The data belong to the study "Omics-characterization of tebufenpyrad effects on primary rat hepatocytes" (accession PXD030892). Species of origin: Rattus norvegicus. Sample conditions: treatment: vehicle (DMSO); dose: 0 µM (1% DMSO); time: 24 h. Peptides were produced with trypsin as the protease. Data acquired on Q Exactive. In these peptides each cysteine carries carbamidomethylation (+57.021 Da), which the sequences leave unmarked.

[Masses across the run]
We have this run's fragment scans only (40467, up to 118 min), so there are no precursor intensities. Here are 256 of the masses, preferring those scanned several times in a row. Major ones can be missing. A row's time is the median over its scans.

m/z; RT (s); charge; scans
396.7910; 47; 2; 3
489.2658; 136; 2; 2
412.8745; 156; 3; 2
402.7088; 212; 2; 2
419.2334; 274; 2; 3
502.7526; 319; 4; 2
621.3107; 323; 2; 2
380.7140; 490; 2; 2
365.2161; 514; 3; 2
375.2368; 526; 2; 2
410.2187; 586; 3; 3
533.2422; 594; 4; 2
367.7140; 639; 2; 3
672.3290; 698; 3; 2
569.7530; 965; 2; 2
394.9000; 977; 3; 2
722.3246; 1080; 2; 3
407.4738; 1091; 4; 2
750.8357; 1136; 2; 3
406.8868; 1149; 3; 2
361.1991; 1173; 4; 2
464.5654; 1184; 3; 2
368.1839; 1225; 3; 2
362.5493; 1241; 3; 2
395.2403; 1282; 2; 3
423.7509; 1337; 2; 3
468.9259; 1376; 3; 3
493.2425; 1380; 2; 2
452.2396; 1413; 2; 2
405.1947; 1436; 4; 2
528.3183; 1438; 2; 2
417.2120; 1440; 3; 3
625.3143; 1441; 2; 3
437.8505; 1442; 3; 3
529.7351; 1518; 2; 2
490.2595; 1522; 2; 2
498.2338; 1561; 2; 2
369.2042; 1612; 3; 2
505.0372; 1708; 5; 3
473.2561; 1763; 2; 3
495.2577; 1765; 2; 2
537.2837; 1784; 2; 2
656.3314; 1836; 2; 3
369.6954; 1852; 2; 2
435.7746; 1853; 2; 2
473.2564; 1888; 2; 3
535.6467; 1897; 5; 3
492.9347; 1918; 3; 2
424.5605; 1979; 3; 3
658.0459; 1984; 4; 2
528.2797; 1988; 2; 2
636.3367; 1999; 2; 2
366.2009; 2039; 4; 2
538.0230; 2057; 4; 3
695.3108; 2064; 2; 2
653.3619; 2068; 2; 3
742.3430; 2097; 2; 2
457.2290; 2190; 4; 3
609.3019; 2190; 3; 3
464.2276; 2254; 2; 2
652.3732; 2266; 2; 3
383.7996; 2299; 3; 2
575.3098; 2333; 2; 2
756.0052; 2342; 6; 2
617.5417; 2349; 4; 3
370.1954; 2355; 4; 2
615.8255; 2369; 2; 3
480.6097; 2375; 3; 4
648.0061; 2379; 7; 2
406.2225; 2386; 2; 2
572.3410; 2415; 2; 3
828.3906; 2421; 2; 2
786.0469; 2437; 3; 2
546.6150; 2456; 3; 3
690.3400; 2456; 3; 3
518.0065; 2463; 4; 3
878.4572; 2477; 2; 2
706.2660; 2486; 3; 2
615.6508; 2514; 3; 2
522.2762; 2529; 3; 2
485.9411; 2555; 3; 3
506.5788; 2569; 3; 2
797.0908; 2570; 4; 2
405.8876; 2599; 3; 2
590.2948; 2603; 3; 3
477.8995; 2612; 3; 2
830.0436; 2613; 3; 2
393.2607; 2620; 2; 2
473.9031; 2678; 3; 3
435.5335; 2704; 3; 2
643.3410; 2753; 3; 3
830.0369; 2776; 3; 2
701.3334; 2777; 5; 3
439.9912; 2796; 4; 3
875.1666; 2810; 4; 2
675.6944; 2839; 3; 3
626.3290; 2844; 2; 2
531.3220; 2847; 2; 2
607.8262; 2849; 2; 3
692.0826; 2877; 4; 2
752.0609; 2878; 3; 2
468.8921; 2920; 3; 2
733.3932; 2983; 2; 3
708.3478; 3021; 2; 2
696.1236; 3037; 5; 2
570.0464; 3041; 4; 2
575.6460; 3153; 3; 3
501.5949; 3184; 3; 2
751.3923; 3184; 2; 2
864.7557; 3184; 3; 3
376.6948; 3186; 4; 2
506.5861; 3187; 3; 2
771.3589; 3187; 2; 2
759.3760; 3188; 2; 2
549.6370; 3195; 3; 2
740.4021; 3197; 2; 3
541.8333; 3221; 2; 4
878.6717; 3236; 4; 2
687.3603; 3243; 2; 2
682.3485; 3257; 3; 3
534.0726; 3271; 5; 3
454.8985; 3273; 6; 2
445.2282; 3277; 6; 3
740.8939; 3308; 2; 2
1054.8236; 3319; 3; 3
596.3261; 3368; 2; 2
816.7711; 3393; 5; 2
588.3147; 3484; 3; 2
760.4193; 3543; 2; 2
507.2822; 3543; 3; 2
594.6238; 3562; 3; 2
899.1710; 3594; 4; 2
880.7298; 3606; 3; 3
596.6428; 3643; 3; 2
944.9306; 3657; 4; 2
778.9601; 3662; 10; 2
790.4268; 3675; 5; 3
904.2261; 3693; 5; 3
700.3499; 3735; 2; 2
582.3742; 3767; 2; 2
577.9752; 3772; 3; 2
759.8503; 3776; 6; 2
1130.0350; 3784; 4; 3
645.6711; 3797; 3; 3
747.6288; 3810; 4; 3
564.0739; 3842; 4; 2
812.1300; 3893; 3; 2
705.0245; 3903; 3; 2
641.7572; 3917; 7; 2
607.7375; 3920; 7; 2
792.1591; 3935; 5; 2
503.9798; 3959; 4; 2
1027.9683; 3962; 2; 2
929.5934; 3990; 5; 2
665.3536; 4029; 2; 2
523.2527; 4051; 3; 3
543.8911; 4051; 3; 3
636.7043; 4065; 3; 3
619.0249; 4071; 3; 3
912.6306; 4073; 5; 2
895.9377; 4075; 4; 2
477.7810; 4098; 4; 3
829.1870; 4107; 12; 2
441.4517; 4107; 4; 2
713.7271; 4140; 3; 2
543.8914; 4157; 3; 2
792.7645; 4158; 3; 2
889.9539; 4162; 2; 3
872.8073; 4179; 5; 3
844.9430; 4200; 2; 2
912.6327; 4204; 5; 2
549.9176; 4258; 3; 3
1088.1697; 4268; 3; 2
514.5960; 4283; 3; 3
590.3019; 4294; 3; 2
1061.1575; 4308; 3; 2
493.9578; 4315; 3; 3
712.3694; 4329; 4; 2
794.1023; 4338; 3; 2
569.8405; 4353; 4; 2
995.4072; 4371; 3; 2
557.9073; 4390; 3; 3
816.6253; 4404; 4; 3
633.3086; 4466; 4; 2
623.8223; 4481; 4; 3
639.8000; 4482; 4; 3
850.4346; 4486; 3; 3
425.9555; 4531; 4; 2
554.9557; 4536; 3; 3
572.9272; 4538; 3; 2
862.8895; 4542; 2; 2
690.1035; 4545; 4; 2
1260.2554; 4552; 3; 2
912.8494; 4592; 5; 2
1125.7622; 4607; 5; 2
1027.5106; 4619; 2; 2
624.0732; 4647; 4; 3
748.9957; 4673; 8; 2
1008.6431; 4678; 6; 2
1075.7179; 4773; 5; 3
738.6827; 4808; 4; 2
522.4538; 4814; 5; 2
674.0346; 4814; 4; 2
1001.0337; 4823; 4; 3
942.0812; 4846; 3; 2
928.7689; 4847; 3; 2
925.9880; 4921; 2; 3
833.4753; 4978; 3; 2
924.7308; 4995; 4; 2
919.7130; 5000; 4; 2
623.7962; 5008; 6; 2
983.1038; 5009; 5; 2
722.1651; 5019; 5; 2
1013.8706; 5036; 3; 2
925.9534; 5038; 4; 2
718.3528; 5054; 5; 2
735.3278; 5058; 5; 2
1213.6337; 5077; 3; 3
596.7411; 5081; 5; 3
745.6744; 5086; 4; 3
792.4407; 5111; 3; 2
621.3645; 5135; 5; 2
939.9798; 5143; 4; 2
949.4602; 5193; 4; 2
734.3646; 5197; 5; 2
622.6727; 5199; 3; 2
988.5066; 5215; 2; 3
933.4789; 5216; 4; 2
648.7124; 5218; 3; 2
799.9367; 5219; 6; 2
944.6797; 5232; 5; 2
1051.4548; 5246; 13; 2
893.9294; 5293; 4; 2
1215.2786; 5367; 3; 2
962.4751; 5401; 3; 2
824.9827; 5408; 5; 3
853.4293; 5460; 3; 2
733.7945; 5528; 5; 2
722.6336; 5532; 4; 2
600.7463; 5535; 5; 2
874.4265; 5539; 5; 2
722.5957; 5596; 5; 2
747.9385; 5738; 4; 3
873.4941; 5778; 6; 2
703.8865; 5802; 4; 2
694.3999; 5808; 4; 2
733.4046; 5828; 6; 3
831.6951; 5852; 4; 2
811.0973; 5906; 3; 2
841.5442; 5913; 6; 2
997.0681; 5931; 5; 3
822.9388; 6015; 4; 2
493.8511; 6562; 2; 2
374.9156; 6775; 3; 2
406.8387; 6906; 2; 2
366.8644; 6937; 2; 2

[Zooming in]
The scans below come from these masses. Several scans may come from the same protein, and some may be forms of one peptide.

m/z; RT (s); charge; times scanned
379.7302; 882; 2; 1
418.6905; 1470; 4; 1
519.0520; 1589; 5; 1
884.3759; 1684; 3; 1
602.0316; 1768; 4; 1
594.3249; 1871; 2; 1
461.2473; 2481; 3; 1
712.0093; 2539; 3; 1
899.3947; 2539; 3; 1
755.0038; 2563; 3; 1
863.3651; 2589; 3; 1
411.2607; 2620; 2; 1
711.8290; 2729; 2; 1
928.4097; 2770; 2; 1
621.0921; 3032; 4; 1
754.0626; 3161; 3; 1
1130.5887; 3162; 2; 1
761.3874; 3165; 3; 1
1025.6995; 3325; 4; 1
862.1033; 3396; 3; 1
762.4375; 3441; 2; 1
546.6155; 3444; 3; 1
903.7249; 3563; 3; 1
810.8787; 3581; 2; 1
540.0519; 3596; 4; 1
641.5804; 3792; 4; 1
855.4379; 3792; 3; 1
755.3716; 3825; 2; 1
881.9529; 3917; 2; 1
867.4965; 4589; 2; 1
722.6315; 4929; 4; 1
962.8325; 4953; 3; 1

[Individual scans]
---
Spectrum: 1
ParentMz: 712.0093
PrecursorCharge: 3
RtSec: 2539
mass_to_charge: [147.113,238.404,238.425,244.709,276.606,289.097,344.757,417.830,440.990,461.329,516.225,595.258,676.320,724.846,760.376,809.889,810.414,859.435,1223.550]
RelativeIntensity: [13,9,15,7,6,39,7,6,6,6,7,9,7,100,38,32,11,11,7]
Proposed peptide: AGCQVVAPSDMMDGRVEAIK
Reliability: 0.90
Protein: Delta-aminolevulinic acid dehydratase (Alad, P06214)
Peaks accounted for: y13(2+) at 724.846; b3 at 289.097; y14(2+) at 760.376; y15(2+) at 809.889; y1 at 147.113; y16(2+) at 859.435; y12(2+) at 676.320; b5 at 516.225

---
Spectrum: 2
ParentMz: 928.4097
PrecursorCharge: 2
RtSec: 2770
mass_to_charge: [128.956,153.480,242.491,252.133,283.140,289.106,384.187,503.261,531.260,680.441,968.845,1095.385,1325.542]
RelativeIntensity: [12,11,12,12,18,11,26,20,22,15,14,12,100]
Proposed peptide: TPANFPDAGLEMNYCR
Reliability: 0.60
Next best: anything else, 0.40
Protein: Plasminogen (Plg, Q01177), if the peptide is right
Peaks accounted for: y11 at 1325.542; b4 at 384.187; b5 at 531.260; a5 at 503.261; internal-PAN at 283.140; b3-H2O at 252.133

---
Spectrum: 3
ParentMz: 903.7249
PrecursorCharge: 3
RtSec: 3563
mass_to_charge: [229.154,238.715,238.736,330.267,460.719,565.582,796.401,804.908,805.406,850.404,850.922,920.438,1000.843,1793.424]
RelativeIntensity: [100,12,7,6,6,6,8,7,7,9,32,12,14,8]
Proposed peptide: MSHTLNHVPMPCDWNQWNCAPL via the M+1 peak
Reliability: 0.50
Next best: anything else, 0.50
Protein: Glycine N-acyltransferase-like protein (Glyatl1, B1H250), if the peptide is right
Peaks accounted for: y2 at 229.154; b8 at 920.438; b8(2+) at 460.719

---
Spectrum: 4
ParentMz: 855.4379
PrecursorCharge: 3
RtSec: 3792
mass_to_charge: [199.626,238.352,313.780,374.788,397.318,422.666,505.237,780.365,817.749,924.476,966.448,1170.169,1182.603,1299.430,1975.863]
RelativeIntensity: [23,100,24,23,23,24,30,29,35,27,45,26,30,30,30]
Proposed peptide: LSSLDVTHAALVDKFWQFGGSER via the M+1 peak
Reliability: 0.60
Next best: anything else, 0.40
Protein: Glycine N-acyltransferase-like protein (Glyatl1, B1H250), if the peptide is right
Peaks accounted for: y8 at 966.448; y5 at 505.237; y7 at 780.365; b9 at 924.476

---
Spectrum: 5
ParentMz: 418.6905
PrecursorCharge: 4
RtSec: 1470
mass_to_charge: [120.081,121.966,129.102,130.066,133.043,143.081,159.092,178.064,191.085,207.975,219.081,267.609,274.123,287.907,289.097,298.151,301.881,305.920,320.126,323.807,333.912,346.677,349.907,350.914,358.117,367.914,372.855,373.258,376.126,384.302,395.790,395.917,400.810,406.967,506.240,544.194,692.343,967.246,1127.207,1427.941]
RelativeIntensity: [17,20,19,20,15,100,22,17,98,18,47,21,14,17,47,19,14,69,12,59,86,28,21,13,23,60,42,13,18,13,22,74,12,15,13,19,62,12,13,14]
Proposed peptide: CQSWVSMTPHSHSK
Reliability: 0.90
Protein: Plasminogen (Plg, Q01177)
Peaks accounted for: y6 at 692.343; b2 at 289.097; y6(2+) at 346.677; b3-H2O at 358.117; immonium W at 159.092; y1-H2O at 129.102; y5(2+) at 298.151; b4-H2O at 544.194; b3 at 376.126; a1 at 133.043; y9(2+) at 506.240; internal-SMT at 320.126

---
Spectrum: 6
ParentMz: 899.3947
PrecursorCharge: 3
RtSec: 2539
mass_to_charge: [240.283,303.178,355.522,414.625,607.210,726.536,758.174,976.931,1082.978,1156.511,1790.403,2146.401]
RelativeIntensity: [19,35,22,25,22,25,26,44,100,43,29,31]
Proposed peptide: TPANFPDAGLEMNYCRNPDNDQR via the M+1 peak
Reliability: 0.60
Next best: anything else, 0.40
Protein: Plasminogen (Plg, Q01177), if the peptide is right
Peaks accounted for: y18(2+) at 1082.978; y16(2+) at 976.931; y19(2+) at 1156.511; y2 at 303.178

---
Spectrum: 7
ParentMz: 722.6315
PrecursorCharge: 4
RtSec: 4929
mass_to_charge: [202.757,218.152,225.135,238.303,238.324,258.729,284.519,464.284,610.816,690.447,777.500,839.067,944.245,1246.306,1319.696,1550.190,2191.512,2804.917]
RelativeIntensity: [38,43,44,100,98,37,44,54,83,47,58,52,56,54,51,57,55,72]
Proposed peptide: TLNFNRPFMVVITDMDSQSILFVAK via the M+1 peak
Reliability: 0.90
Protein: Serine protease inhibitor A3L (Serpina3l, P05544)
Peaks accounted for: b10(2+) at 610.816; y7 at 777.500; y4 at 464.284; b11 at 1319.696; y6 at 690.447; y2 at 218.152

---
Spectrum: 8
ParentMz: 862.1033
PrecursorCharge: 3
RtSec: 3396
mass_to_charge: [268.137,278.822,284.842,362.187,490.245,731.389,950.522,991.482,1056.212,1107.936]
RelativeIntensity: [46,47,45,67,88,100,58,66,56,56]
Proposed peptide: [-17.0265]-QHLQIQSSQSSLNEAITDFAAGKK
Reliability: 0.60
Next best: anything else, 0.40
Protein: Glycine N-acyltransferase-like protein (Glyatl1, B1H250), if the peptide is right
Peaks accounted for: b6 at 731.389; b4 at 490.245; b3 at 362.187; y19(2+) at 991.482; y9 at 950.522

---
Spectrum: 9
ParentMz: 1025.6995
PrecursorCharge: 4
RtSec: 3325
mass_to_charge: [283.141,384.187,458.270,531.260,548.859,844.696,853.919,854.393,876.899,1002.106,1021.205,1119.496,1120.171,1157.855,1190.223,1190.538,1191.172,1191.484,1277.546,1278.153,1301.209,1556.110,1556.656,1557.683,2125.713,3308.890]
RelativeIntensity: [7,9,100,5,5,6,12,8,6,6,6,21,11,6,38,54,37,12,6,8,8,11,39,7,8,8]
Proposed peptide: TPANFPDAGLEMN[+0.9840]YCRNPDNDQRGPWCFTTDPSVR
Reliability: 0.20
Next best: TPANFPDAGLEMNYCRN[+0.9840]PDNDQRGPWCFTTDPSVR, 0.15; TPANFPDAGLEMNYCRNPDN[+0.9840]DQRGPWCFTTDPSVR, 0.15; TPANFPDAGLEMNYCRNPDNDQRGPWCFTTDPSVR via the M+1 peak, 0.05; anything else, 0.45
Protein: Plasminogen (Plg, Q01177), if the peptide is right
Peaks accounted for under the best match: y4 at 458.270; y14(2+) at 853.919; b4 at 384.187; y33(3+) at 1301.209; internal-PAN at 283.141; y32(3+) at 1277.546; precursor-H2O(4+) at 1021.205; b5 at 531.260

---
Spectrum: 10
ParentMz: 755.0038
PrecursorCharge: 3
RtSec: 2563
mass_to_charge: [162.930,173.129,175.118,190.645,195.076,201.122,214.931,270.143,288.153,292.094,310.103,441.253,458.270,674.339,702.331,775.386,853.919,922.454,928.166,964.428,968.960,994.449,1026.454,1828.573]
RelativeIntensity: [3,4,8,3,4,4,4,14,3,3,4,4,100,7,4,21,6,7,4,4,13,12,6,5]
Proposed peptide: NPDNDQRGPWCFTTDPSVR via the M+1 peak
Reliability: 0.55
Next best: NPDN[+0.9840]DQRGPWCFTTDPSVR, 0.25; NPDNDQ[+0.9840]RGPWCFTTDPSVR, 0.05; anything else, 0.15
Protein: Plasminogen (Plg, Q01177)
Peaks accounted for under the best match: y4 at 458.270; y7 at 775.386; b9 at 994.449; y1 at 175.118; y6 at 674.339; y8 at 922.454; y14(2+) at 853.919; b2-NH3 at 195.076; b3-NH3 at 310.103; y4-NH3 at 441.253

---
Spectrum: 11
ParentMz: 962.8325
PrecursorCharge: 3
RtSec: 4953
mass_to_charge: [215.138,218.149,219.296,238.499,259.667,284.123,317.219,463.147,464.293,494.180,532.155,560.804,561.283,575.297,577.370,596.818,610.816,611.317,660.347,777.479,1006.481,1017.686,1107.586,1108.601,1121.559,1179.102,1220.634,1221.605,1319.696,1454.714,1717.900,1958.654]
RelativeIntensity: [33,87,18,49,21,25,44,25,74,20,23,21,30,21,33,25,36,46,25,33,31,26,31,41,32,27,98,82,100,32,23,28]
Proposed peptide: TLNFNRPFMVVITDMDSQSILFVAK
Reliability: 0.90
Protein: Serine protease inhibitor A3L (Serpina3l, P05544)
Peaks accounted for: b11 at 1319.696; b10 at 1220.634; y2 at 218.149; y11-NH3 at 1221.605; y4 at 464.293; y11-NH3(2+) at 611.317; y3 at 317.219; b10(2+) at 610.816; y5 at 577.370; y7 at 777.479; b2 at 215.138; y13 at 1454.714; b9 at 1121.559; y10 at 1107.586; b9(2+) at 561.283; b11(2+) at 660.347; internal-TDMD at 463.147

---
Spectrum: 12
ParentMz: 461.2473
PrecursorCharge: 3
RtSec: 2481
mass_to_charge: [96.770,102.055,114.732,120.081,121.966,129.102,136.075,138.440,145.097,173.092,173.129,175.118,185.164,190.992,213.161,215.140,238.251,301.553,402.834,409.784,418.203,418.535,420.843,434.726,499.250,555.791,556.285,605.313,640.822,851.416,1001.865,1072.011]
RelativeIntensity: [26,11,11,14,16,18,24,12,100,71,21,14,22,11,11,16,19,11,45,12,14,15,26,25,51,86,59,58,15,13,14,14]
Proposed peptide: TAVLESMTAFRR
Reliability: 0.90
Protein: Delta-aminolevulinic acid dehydratase (Alad, P06214)
Peaks accounted for: a2 at 145.097; y9(2+) at 555.791; b2 at 173.092; y10(2+) at 605.313; y8(2+) at 499.250; y7(2+) at 434.726; internal-VL-CO at 185.164; y1 at 175.118; immonium F at 120.081; y7-NH3 at 851.416; immonium E at 102.055; internal-VL at 213.161

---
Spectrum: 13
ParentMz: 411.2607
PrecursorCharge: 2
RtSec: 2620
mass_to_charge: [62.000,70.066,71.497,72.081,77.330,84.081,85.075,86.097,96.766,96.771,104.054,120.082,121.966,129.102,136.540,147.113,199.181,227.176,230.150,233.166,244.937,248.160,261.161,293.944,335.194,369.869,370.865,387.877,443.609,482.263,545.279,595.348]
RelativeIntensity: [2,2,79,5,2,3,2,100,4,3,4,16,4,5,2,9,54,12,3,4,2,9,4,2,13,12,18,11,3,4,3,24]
Proposed peptide: LILFSTK
Reliability: 0.85
Next best: anything else, 0.15
Protein: Proprotein convertase subtilisin/kexin type 9 (Pcsk9, P59996)
Peaks accounted for: immonium L/I at 86.097; a2 at 199.181; y5 at 595.348; immonium F at 120.082; y3 at 335.194; b2 at 227.176; y2 at 248.160; y1 at 147.113; y1-H2O at 129.102; internal-LF-CO at 233.166; internal-LF at 261.161; y4 at 482.263; immonium K-NH3 at 84.081; y2-H2O at 230.150

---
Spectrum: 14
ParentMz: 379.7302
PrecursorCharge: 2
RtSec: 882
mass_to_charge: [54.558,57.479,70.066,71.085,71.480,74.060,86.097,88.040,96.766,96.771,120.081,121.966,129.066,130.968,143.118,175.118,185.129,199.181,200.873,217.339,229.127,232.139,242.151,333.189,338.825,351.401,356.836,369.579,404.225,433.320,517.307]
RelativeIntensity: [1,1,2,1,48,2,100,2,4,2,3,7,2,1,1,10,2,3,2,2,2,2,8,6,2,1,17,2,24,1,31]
Proposed peptide: unidentified

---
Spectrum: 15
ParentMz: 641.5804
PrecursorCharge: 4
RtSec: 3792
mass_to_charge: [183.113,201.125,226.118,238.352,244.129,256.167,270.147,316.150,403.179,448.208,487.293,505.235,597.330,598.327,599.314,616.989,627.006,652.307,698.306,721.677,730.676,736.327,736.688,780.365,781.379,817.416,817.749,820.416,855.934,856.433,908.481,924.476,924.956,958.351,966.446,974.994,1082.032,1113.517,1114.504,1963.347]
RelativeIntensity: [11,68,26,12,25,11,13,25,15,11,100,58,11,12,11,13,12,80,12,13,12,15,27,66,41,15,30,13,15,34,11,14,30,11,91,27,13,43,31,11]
Proposed peptide: LSSLDVTHAALVDKFWQFGGSER
Reliability: 0.99
Protein: Glycine N-acyltransferase-like protein (Glyatl1, B1H250)
Peaks accounted for: y8 at 966.446; y6 at 652.307; b2 at 201.125; y7 at 780.365; y5 at 505.235; y9 at 1113.517; y22(3+) isotope at 817.749; y17(2+) at 974.994; internal-SLD at 316.150; internal-DK at 244.129; y22(3+) at 817.416; y15(2+) at 855.934; b9 at 924.476; b3-H2O at 270.147; y19(2+) at 1082.032; y14(2+) at 820.416; y4 at 448.208; b6-H2O at 597.330; b2-H2O at 183.113; internal-AAL at 256.167

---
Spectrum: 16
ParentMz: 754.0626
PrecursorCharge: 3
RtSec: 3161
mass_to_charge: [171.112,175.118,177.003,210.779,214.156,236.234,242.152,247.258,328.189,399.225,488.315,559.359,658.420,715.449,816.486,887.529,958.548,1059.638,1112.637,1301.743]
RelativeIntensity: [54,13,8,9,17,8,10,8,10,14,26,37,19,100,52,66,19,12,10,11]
Proposed peptide: AVLDVDETGTEATAATGVATVIR
Reliability: 0.90
Protein: Serine protease inhibitor A3L (Serpina3l, P05544)
Peaks accounted for: y7 at 715.449; y9 at 887.529; b2 at 171.112; y8 at 816.486; y5 at 559.359; y4 at 488.315; y6 at 658.420; b4 at 399.225; y1 at 175.118; y12-H2O at 1112.637

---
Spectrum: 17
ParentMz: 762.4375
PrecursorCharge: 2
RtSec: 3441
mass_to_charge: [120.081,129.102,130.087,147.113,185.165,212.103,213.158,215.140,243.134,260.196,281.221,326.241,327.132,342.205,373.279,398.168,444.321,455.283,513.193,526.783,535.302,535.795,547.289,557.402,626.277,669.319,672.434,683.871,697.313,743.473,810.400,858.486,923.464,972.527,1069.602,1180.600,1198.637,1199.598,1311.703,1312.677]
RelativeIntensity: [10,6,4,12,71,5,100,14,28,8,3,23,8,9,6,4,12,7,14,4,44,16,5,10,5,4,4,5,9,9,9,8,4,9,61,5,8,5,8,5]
Proposed peptide: LVLEPNDADIALLK
Reliability: 0.99
Protein: Plasminogen (Plg, Q01177)
Peaks accounted for: b2 at 213.158; a2 at 185.165; y10 at 1069.602; y10(2+) at 535.302; internal-LE at 243.134; b3 at 326.241; internal-PNDAD at 513.193; internal-LE-CO at 215.140; y4 at 444.321; y1 at 147.113; y5 at 557.402; internal-VLE at 342.205; y7 at 743.473; y9 at 972.527; y12 at 1311.703; y2 at 260.196; y8 at 858.486; y11 at 1198.637; internal-PND at 327.132; b4 at 455.283; y1-H2O at 129.102; y3 at 373.279; internal-PNDADI at 626.277; internal-PN at 212.103; y11-H2O at 1180.600; internal-PNDA at 398.168; y1-NH3 at 130.087; y10-NH3(2+) at 526.783; y6 at 672.434

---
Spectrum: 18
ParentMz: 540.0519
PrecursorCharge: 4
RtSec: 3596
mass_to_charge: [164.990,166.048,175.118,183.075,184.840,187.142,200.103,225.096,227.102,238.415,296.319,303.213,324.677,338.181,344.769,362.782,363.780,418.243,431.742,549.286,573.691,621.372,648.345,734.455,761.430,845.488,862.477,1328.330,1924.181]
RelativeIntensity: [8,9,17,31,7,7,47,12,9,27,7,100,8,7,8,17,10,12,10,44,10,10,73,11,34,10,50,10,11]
Proposed peptide: AQGLISHIIYAQTLVMDKR
Reliability: 0.90
Protein: Glycine N-acyltransferase-like protein (Glyatl1, B1H250)
Peaks accounted for: y2 at 303.213; y5 at 648.345; y7 at 862.477; b2 at 200.103; y4 at 549.286; y6 at 761.430; b2-NH3 at 183.075; y1 at 175.118; y3 at 418.243; internal-SH at 225.096; y7(2+) at 431.742; y5(2+) at 324.677; internal-ISH at 338.181

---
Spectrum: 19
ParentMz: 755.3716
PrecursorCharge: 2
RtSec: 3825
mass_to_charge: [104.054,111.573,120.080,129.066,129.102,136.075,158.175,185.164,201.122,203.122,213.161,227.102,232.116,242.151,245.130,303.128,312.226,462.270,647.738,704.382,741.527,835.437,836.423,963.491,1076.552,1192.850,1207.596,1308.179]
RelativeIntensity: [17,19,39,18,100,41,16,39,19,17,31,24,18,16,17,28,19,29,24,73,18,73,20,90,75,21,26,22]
Proposed peptide: SSQMLQMLESSLR
Reliability: 0.90
Protein: Glycine N-acyltransferase-like protein (Glyatl1, B1H250)
Peaks accounted for: y8 at 963.491; y6 at 704.382; y7 at 835.437; y4 at 462.270; b3 at 303.128; y10 at 1207.596; immonium M at 104.054

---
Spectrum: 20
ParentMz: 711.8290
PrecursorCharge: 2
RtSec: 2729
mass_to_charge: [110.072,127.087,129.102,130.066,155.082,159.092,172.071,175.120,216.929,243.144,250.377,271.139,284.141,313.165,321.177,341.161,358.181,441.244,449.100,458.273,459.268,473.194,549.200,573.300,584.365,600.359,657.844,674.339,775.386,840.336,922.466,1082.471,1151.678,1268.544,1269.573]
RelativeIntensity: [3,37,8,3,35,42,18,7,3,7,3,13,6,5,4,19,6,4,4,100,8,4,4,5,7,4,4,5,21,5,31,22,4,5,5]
Proposed peptide: GPWCFTTDPSVR
Reliability: 0.99
Protein: Plasminogen (Plg, Q01177)
Peaks accounted for: y4 at 458.273; immonium W at 159.092; a2 at 127.087; b2 at 155.082; y8 at 922.466; y7 at 775.386; b3 at 341.161; y1 at 175.120; internal-PW at 284.141; y6 at 674.339; y5 at 573.300; a3 at 313.165; y4-NH3 at 441.244

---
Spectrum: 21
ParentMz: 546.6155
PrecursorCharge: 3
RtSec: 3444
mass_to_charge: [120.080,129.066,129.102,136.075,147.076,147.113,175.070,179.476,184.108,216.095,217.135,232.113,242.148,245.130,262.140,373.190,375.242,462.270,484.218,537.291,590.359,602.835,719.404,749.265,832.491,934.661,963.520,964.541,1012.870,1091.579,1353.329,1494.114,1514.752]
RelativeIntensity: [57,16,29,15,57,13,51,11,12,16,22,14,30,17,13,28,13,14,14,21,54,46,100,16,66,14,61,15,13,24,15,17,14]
Relative to scan 19, the neutral mass is about 128.10 Da heavier. Moved by the same mass: scan 19's y4 to 590.359 (y5 here), y6 to 832.491 (y7 here), y7 to 963.520 (y8 here), y8 to 1091.579 (y9 here).
Proposed peptide: SSQMLQMLESSLRK
Reliability: 0.99
Protein: Glycine N-acyltransferase-like protein (Glyatl1, B1H250)
Peaks accounted for: y6 at 719.404; y7 at 832.491; y8 at 963.520; a2 at 147.076; y5 at 590.359; b2 at 175.070; y10(2+) at 602.835; internal-LQ at 242.148; y1-H2O at 129.102; internal-QML at 373.190; y9 at 1091.579; internal-ML-CO at 217.135; y9-H2O(2+) at 537.291; internal-ML at 245.130; internal-SQ at 216.095; y1 at 147.113

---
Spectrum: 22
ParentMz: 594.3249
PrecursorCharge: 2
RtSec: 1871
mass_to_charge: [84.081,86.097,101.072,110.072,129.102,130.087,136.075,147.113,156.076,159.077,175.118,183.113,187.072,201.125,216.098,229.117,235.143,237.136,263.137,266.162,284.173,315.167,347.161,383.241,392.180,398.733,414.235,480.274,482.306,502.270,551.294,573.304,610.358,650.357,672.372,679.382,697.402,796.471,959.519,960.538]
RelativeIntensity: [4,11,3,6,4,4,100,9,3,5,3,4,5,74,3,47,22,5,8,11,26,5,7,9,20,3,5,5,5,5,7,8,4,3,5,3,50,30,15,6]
Proposed peptide: DLYVSQVVHK
Reliability: 0.99
Protein: Serine protease inhibitor A3L (Serpina3l, P05544) (or a close relative)
Peaks accounted for: immonium Y at 136.075; a2 at 201.125; y6 at 697.402; b2 at 229.117; y7 at 796.471; y2 at 284.173; internal-YV-CO at 235.143; b3 at 392.180; y8 at 959.519; y2-H2O at 266.162; immonium L/I at 86.097; y3 at 383.241; y1 at 147.113; internal-YV at 263.137; immonium H at 110.072; internal-VSQV at 414.235; internal-VSQ at 315.167; y8(2+) at 480.274; y4 at 482.306; internal-VH at 237.136; immonium K-NH3 at 84.081; y1-H2O at 129.102; y1-NH3 at 130.087; y5 at 610.358; internal-SQ at 216.098; y6-H2O at 679.382; immonium Q at 101.072; y7(2+) at 398.733

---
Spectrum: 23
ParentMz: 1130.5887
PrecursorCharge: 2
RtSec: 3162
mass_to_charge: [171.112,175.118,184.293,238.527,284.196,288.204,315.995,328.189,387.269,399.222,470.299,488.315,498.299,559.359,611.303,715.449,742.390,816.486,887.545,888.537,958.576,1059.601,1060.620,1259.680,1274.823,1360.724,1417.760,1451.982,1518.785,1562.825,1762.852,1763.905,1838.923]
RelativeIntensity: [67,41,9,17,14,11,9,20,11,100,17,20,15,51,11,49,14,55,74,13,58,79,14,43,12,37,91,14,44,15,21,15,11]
Same neutral mass as scan 16, in a different charge state and at about the same time. Recurring here: scan 16's b2, b4, y1, y4, y5, y7, y8 and y9.
Proposed peptide: AVLDVDETGTEATAATGVATVIR
Reliability: 0.99
Protein: Serine protease inhibitor A3L (Serpina3l, P05544)
Peaks accounted for: b4 at 399.222; y15 at 1417.760; y11 at 1059.601; y9 at 887.545; b2 at 171.112; y10 at 958.576; y8 at 816.486; y5 at 559.359; y7 at 715.449; y16 at 1518.785; y13 at 1259.680; y1 at 175.118; y14 at 1360.724; y18 at 1762.852; y4 at 488.315; y4-H2O at 470.299; b5 at 498.299; b3 at 284.196; y3 at 387.269; y2 at 288.204

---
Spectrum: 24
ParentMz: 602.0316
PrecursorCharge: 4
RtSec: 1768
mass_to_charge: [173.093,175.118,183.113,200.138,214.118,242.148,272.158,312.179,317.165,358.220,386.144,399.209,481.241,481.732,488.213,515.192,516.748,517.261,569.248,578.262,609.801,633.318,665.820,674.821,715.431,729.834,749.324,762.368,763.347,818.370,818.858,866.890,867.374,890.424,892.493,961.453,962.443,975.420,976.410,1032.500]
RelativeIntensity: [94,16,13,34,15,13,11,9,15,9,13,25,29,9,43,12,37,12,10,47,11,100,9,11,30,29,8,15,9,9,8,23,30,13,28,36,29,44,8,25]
Proposed peptide: TAVTAAGTPCQEWAAQEPHSHR
Reliability: 0.99
Protein: Plasminogen (Plg, Q01177)
Peaks accounted for: y5 at 633.318; b2 at 173.093; y14(3+) at 578.262; y9(2+) at 516.748; y8 at 961.453; y12-NH3(2+) at 729.834; y8(2+) at 481.241; y9 at 1032.500; y3 at 399.209; y14(2+) at 866.890; y1 at 175.118; y5(2+) at 317.165; y6 at 762.368; y7 at 890.424; internal-PCQE at 515.192; b3 at 272.158; y10(2+) at 609.801; y2 at 312.179; y13(2+) at 818.370

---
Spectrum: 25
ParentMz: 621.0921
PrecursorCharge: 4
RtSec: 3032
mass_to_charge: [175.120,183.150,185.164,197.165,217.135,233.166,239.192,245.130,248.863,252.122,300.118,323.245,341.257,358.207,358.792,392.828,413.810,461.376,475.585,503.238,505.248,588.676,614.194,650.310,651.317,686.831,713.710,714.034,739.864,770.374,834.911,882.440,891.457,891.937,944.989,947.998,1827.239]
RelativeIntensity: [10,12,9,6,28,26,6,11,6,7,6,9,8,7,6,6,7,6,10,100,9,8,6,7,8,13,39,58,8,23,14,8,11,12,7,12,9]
Proposed peptide: KLVPFLLEDTENLDRNPGRPR via the M+2 peak
Reliability: 0.90
Protein: Glycine N-acyltransferase-like protein (Glyatl1, B1H250)
Peaks accounted for: y18(3+) at 713.710; y14(2+) at 834.911; y16(2+) at 947.998; y15(2+) at 891.457; y12(3+) at 475.585; y1 at 175.120; b3-H2O at 323.245; b3 at 341.257; y15-H2O(2+) at 882.440

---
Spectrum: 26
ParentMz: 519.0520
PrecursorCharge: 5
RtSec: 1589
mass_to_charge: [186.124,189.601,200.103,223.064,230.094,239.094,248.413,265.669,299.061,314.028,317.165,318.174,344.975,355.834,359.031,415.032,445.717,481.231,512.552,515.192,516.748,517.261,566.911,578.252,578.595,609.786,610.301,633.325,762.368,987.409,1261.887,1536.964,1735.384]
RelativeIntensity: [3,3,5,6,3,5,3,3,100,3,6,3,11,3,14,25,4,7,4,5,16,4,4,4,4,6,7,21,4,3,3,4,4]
Proposed peptide: GKTAVTAAGTPCQEWAAQEPHSHR via the M+1 peak
Reliability: 0.90
Protein: Plasminogen (Plg, Q01177)
Peaks accounted for: y5 at 633.325; y9(2+) at 516.748; y8(2+) at 481.231; y5(2+) at 317.165; y10(2+) at 609.786; internal-PCQE at 515.192; internal-AAG at 200.103; y6 at 762.368; y14(3+) at 578.252; y7(2+) at 445.717; b2 at 186.124

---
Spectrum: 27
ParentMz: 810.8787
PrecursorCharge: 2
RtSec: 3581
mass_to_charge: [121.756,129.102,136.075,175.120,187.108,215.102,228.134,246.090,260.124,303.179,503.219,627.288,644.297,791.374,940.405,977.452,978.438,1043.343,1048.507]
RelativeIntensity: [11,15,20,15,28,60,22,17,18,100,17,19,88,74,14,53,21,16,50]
Proposed peptide: DVINMAWFPEDQR
Reliability: 0.99
Protein: Proprotein convertase subtilisin/kexin type 9 (Pcsk9, P59996)
Peaks accounted for: y2 at 303.179; b6 at 644.297; y6 at 791.374; b2 at 215.102; b8 at 977.452; a2 at 187.108; internal-IN at 228.134; b6-NH3 at 627.288; internal-NM at 246.090; y1 at 175.120

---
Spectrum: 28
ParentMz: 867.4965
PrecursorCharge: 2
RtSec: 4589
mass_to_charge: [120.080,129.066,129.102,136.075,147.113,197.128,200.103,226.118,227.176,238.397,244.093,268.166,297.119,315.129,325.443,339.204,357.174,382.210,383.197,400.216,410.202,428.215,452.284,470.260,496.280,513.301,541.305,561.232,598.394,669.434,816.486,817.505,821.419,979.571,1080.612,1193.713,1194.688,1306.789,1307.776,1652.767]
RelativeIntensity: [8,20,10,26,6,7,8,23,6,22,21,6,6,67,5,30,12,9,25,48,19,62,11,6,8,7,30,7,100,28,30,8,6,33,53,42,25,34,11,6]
Proposed peptide: AGADIIITYFAPQLLK
Reliability: 0.99
Protein: Delta-aminolevulinic acid dehydratase (Alad, P06214)
Peaks accounted for: y5 at 598.394; b4 at 315.129; b5 at 428.215; y9 at 1080.612; y10 at 1193.713; y11 at 1306.789; y8 at 979.571; y7 at 816.486; b6 at 541.305; internal-PQL at 339.204; y6 at 669.434; immonium Y at 136.075; internal-PQ at 226.118; internal-GAD at 244.093; b2 at 129.066; b5-H2O at 410.202; y1-H2O at 129.102; b3 at 200.103; immonium F at 120.080; a6 at 513.301; internal-II at 227.176; b4-H2O at 297.119; y1 at 147.113

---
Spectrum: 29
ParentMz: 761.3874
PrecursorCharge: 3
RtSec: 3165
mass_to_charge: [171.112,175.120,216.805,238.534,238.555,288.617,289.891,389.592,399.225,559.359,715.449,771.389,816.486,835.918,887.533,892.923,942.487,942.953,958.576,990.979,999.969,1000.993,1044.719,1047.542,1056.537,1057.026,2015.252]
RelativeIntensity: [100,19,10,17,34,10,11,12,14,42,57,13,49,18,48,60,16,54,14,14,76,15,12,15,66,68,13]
Proposed peptide: AVLDVDETGTEATAATGVATVIR with a sodium ion in place of a proton (+21.982 Da); the site is not settled
Reliability: 0.40
Next best: anything else, 0.60
Protein: Serine protease inhibitor A3L (Serpina3l, P05544), if the peptide is right
Peaks accounted for: b2 at 171.112; y20(2+) at 999.969; y21(2+) at 1056.537; y18(2+) at 892.923; y7 at 715.449; y8 at 816.486; y9 at 887.533; y5 at 559.359; y1 at 175.120; y19(2+) at 942.487; y10 at 958.576; y20-H2O(2+) at 990.979; b4 at 399.225

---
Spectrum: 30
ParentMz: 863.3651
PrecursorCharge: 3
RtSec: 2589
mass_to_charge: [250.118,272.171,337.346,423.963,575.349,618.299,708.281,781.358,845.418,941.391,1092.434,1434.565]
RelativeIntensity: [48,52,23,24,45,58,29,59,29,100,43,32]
Proposed peptide: NYCRNPDGDVNGPWCYTMNPR via the M+2 peak
Reliability: 0.85
Next best: anything else, 0.15
Protein: Plasminogen (Plg, Q01177)
Peaks accounted for: y7 at 941.391; y6 at 781.358; y5 at 618.299; y2 at 272.171; a2 at 250.118; b18-NH3(2+) at 1092.434; b5 at 708.281

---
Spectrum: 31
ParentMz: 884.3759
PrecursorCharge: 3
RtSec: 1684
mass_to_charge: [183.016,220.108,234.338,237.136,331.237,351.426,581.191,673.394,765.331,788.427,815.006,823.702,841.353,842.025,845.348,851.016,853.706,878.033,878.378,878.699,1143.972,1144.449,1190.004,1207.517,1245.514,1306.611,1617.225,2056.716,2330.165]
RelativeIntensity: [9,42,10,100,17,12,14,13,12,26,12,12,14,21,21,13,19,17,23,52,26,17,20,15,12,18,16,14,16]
Proposed peptide: not identified

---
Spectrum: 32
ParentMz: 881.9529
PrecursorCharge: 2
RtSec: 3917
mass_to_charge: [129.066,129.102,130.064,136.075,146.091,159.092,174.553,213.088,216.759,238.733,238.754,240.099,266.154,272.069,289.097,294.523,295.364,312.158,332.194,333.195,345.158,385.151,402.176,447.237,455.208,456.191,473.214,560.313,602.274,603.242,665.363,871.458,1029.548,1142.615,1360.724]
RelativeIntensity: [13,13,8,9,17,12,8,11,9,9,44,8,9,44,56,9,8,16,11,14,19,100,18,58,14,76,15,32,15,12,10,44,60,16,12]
Proposed peptide: QCLAFLGTPDVINWK via the M+1 peak
Reliability: 0.99
Protein: Glycine N-acyltransferase-like protein (Glyatl1, B1H250)
Peaks accounted for: b3-NH3 at 385.151; b4-NH3 at 456.191; y9 at 1029.548; y3 at 447.237; b2 at 289.097; y7 at 871.458; b2-NH3 at 272.069; y4 at 560.313; internal-CLA at 345.158; b3 at 402.176; y10 at 1142.615; b5-H2O at 602.274; b4 at 473.214; y2 at 333.195; b4-H2O at 455.208; y1-H2O at 129.102; immonium W at 159.092; y12 at 1360.724; internal-LAF at 332.194; internal-PD at 213.088

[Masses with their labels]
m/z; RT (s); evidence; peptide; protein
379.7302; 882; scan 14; not assigned; -
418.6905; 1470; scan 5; CQSWVSMTPHSHSK; Plg
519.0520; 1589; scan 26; GKTAVTAAGTPCQEWAAQEPHSHR via the M+1 peak; Plg
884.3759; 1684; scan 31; not assigned; -
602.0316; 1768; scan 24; TAVTAAGTPCQEWAAQEPHSHR; Plg
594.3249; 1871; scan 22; DLYVSQVVHK; Serpina3l (or a close relative)
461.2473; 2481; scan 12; TAVLESMTAFRR; Alad
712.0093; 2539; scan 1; AGCQVVAPSDMMDGRVEAIK; Alad
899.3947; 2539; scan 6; TPANFPDAGLEMNYCRNPDNDQR via the M+1 peak (uncertain); Plg, if the peptide is right
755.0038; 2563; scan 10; NPDNDQRGPWCFTTDPSVR via the M+1 peak (uncertain); Plg
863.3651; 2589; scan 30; NYCRNPDGDVNGPWCYTMNPR via the M+2 peak; Plg
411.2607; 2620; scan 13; LILFSTK; Pcsk9
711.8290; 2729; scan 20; GPWCFTTDPSVR; Plg
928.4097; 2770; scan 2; TPANFPDAGLEMNYCR (uncertain); Plg, if the peptide is right
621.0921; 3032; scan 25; KLVPFLLEDTENLDRNPGRPR via the M+2 peak; Glyatl1
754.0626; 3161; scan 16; AVLDVDETGTEATAATGVATVIR; Serpina3l
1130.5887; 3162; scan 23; AVLDVDETGTEATAATGVATVIR; Serpina3l
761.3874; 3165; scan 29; AVLDVDETGTEATAATGVATVIR, carrying a sodium ion in place of a proton (+21.982 Da) at an undetermined site (only a guess); Serpina3l, if the peptide is right
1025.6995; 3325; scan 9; TPANFPDAGLEMN[+0.9840]YCRNPDNDQRGPWCFTTDPSVR (only a guess); Plg, if the peptide is right
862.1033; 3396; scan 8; [-17.0265]-QHLQIQSSQSSLNEAITDFAAGKK (uncertain); Glyatl1, if the peptide is right
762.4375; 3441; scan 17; LVLEPNDADIALLK; Plg
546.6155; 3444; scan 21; SSQMLQMLESSLRK; Glyatl1
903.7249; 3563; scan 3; MSHTLNHVPMPCDWNQWNCAPL via the M+1 peak (only a guess); Glyatl1, if the peptide is right
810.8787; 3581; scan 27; DVINMAWFPEDQR; Pcsk9
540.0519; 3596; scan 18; AQGLISHIIYAQTLVMDKR; Glyatl1
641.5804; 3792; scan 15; LSSLDVTHAALVDKFWQFGGSER; Glyatl1
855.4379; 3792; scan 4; LSSLDVTHAALVDKFWQFGGSER via the M+1 peak (uncertain); Glyatl1, if the peptide is right
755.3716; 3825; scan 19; SSQMLQMLESSLR; Glyatl1
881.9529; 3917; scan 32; QCLAFLGTPDVINWK via the M+1 peak; Glyatl1
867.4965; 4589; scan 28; AGADIIITYFAPQLLK; Alad
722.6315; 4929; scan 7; TLNFNRPFMVVITDMDSQSILFVAK via the M+1 peak; Serpina3l
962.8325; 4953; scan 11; TLNFNRPFMVVITDMDSQSILFVAK; Serpina3l

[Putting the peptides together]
- Scans 1, 12 and 28: 3 peptides of Delta-aminolevulinic acid dehydratase (Alad, P06214). These scans cover residues 160-179 and 298-325 of its 330 residues.
- Scans 5, 10, 17, 20, 24, 26 and 30: 7 peptides of Plasminogen (Plg, Q01177). These scans cover residues 397-410, 427-445, 491-514, 529-549 and 659-672 of its 812 residues. Scans 2, 6 and 9 may belong here too.
- Scans 7, 11, 16, 22 and 23: 3 peptides of Serine protease inhibitor A3L (Serpina3l, P05544). These scans cover residues 347-379 and 384-408 of its 413 residues. 1 of the peptides could also come from a close relative. Scan 29 may belong here too.
- Scans 13 and 27: 2 peptides of Proprotein convertase subtilisin/kexin type 9 (Pcsk9, P59996). These scans cover residues 414-433 of its 691 residues.
- Scans 15, 18, 19, 21, 25 and 32: 6 peptides of Glycine N-acyltransferase-like protein (Glyatl1, B1H250). These scans cover residues 6-19, 84-98, 141-161, 170-192 and 239-257 of its 296 residues. Scans 3, 4 and 8 may belong here too.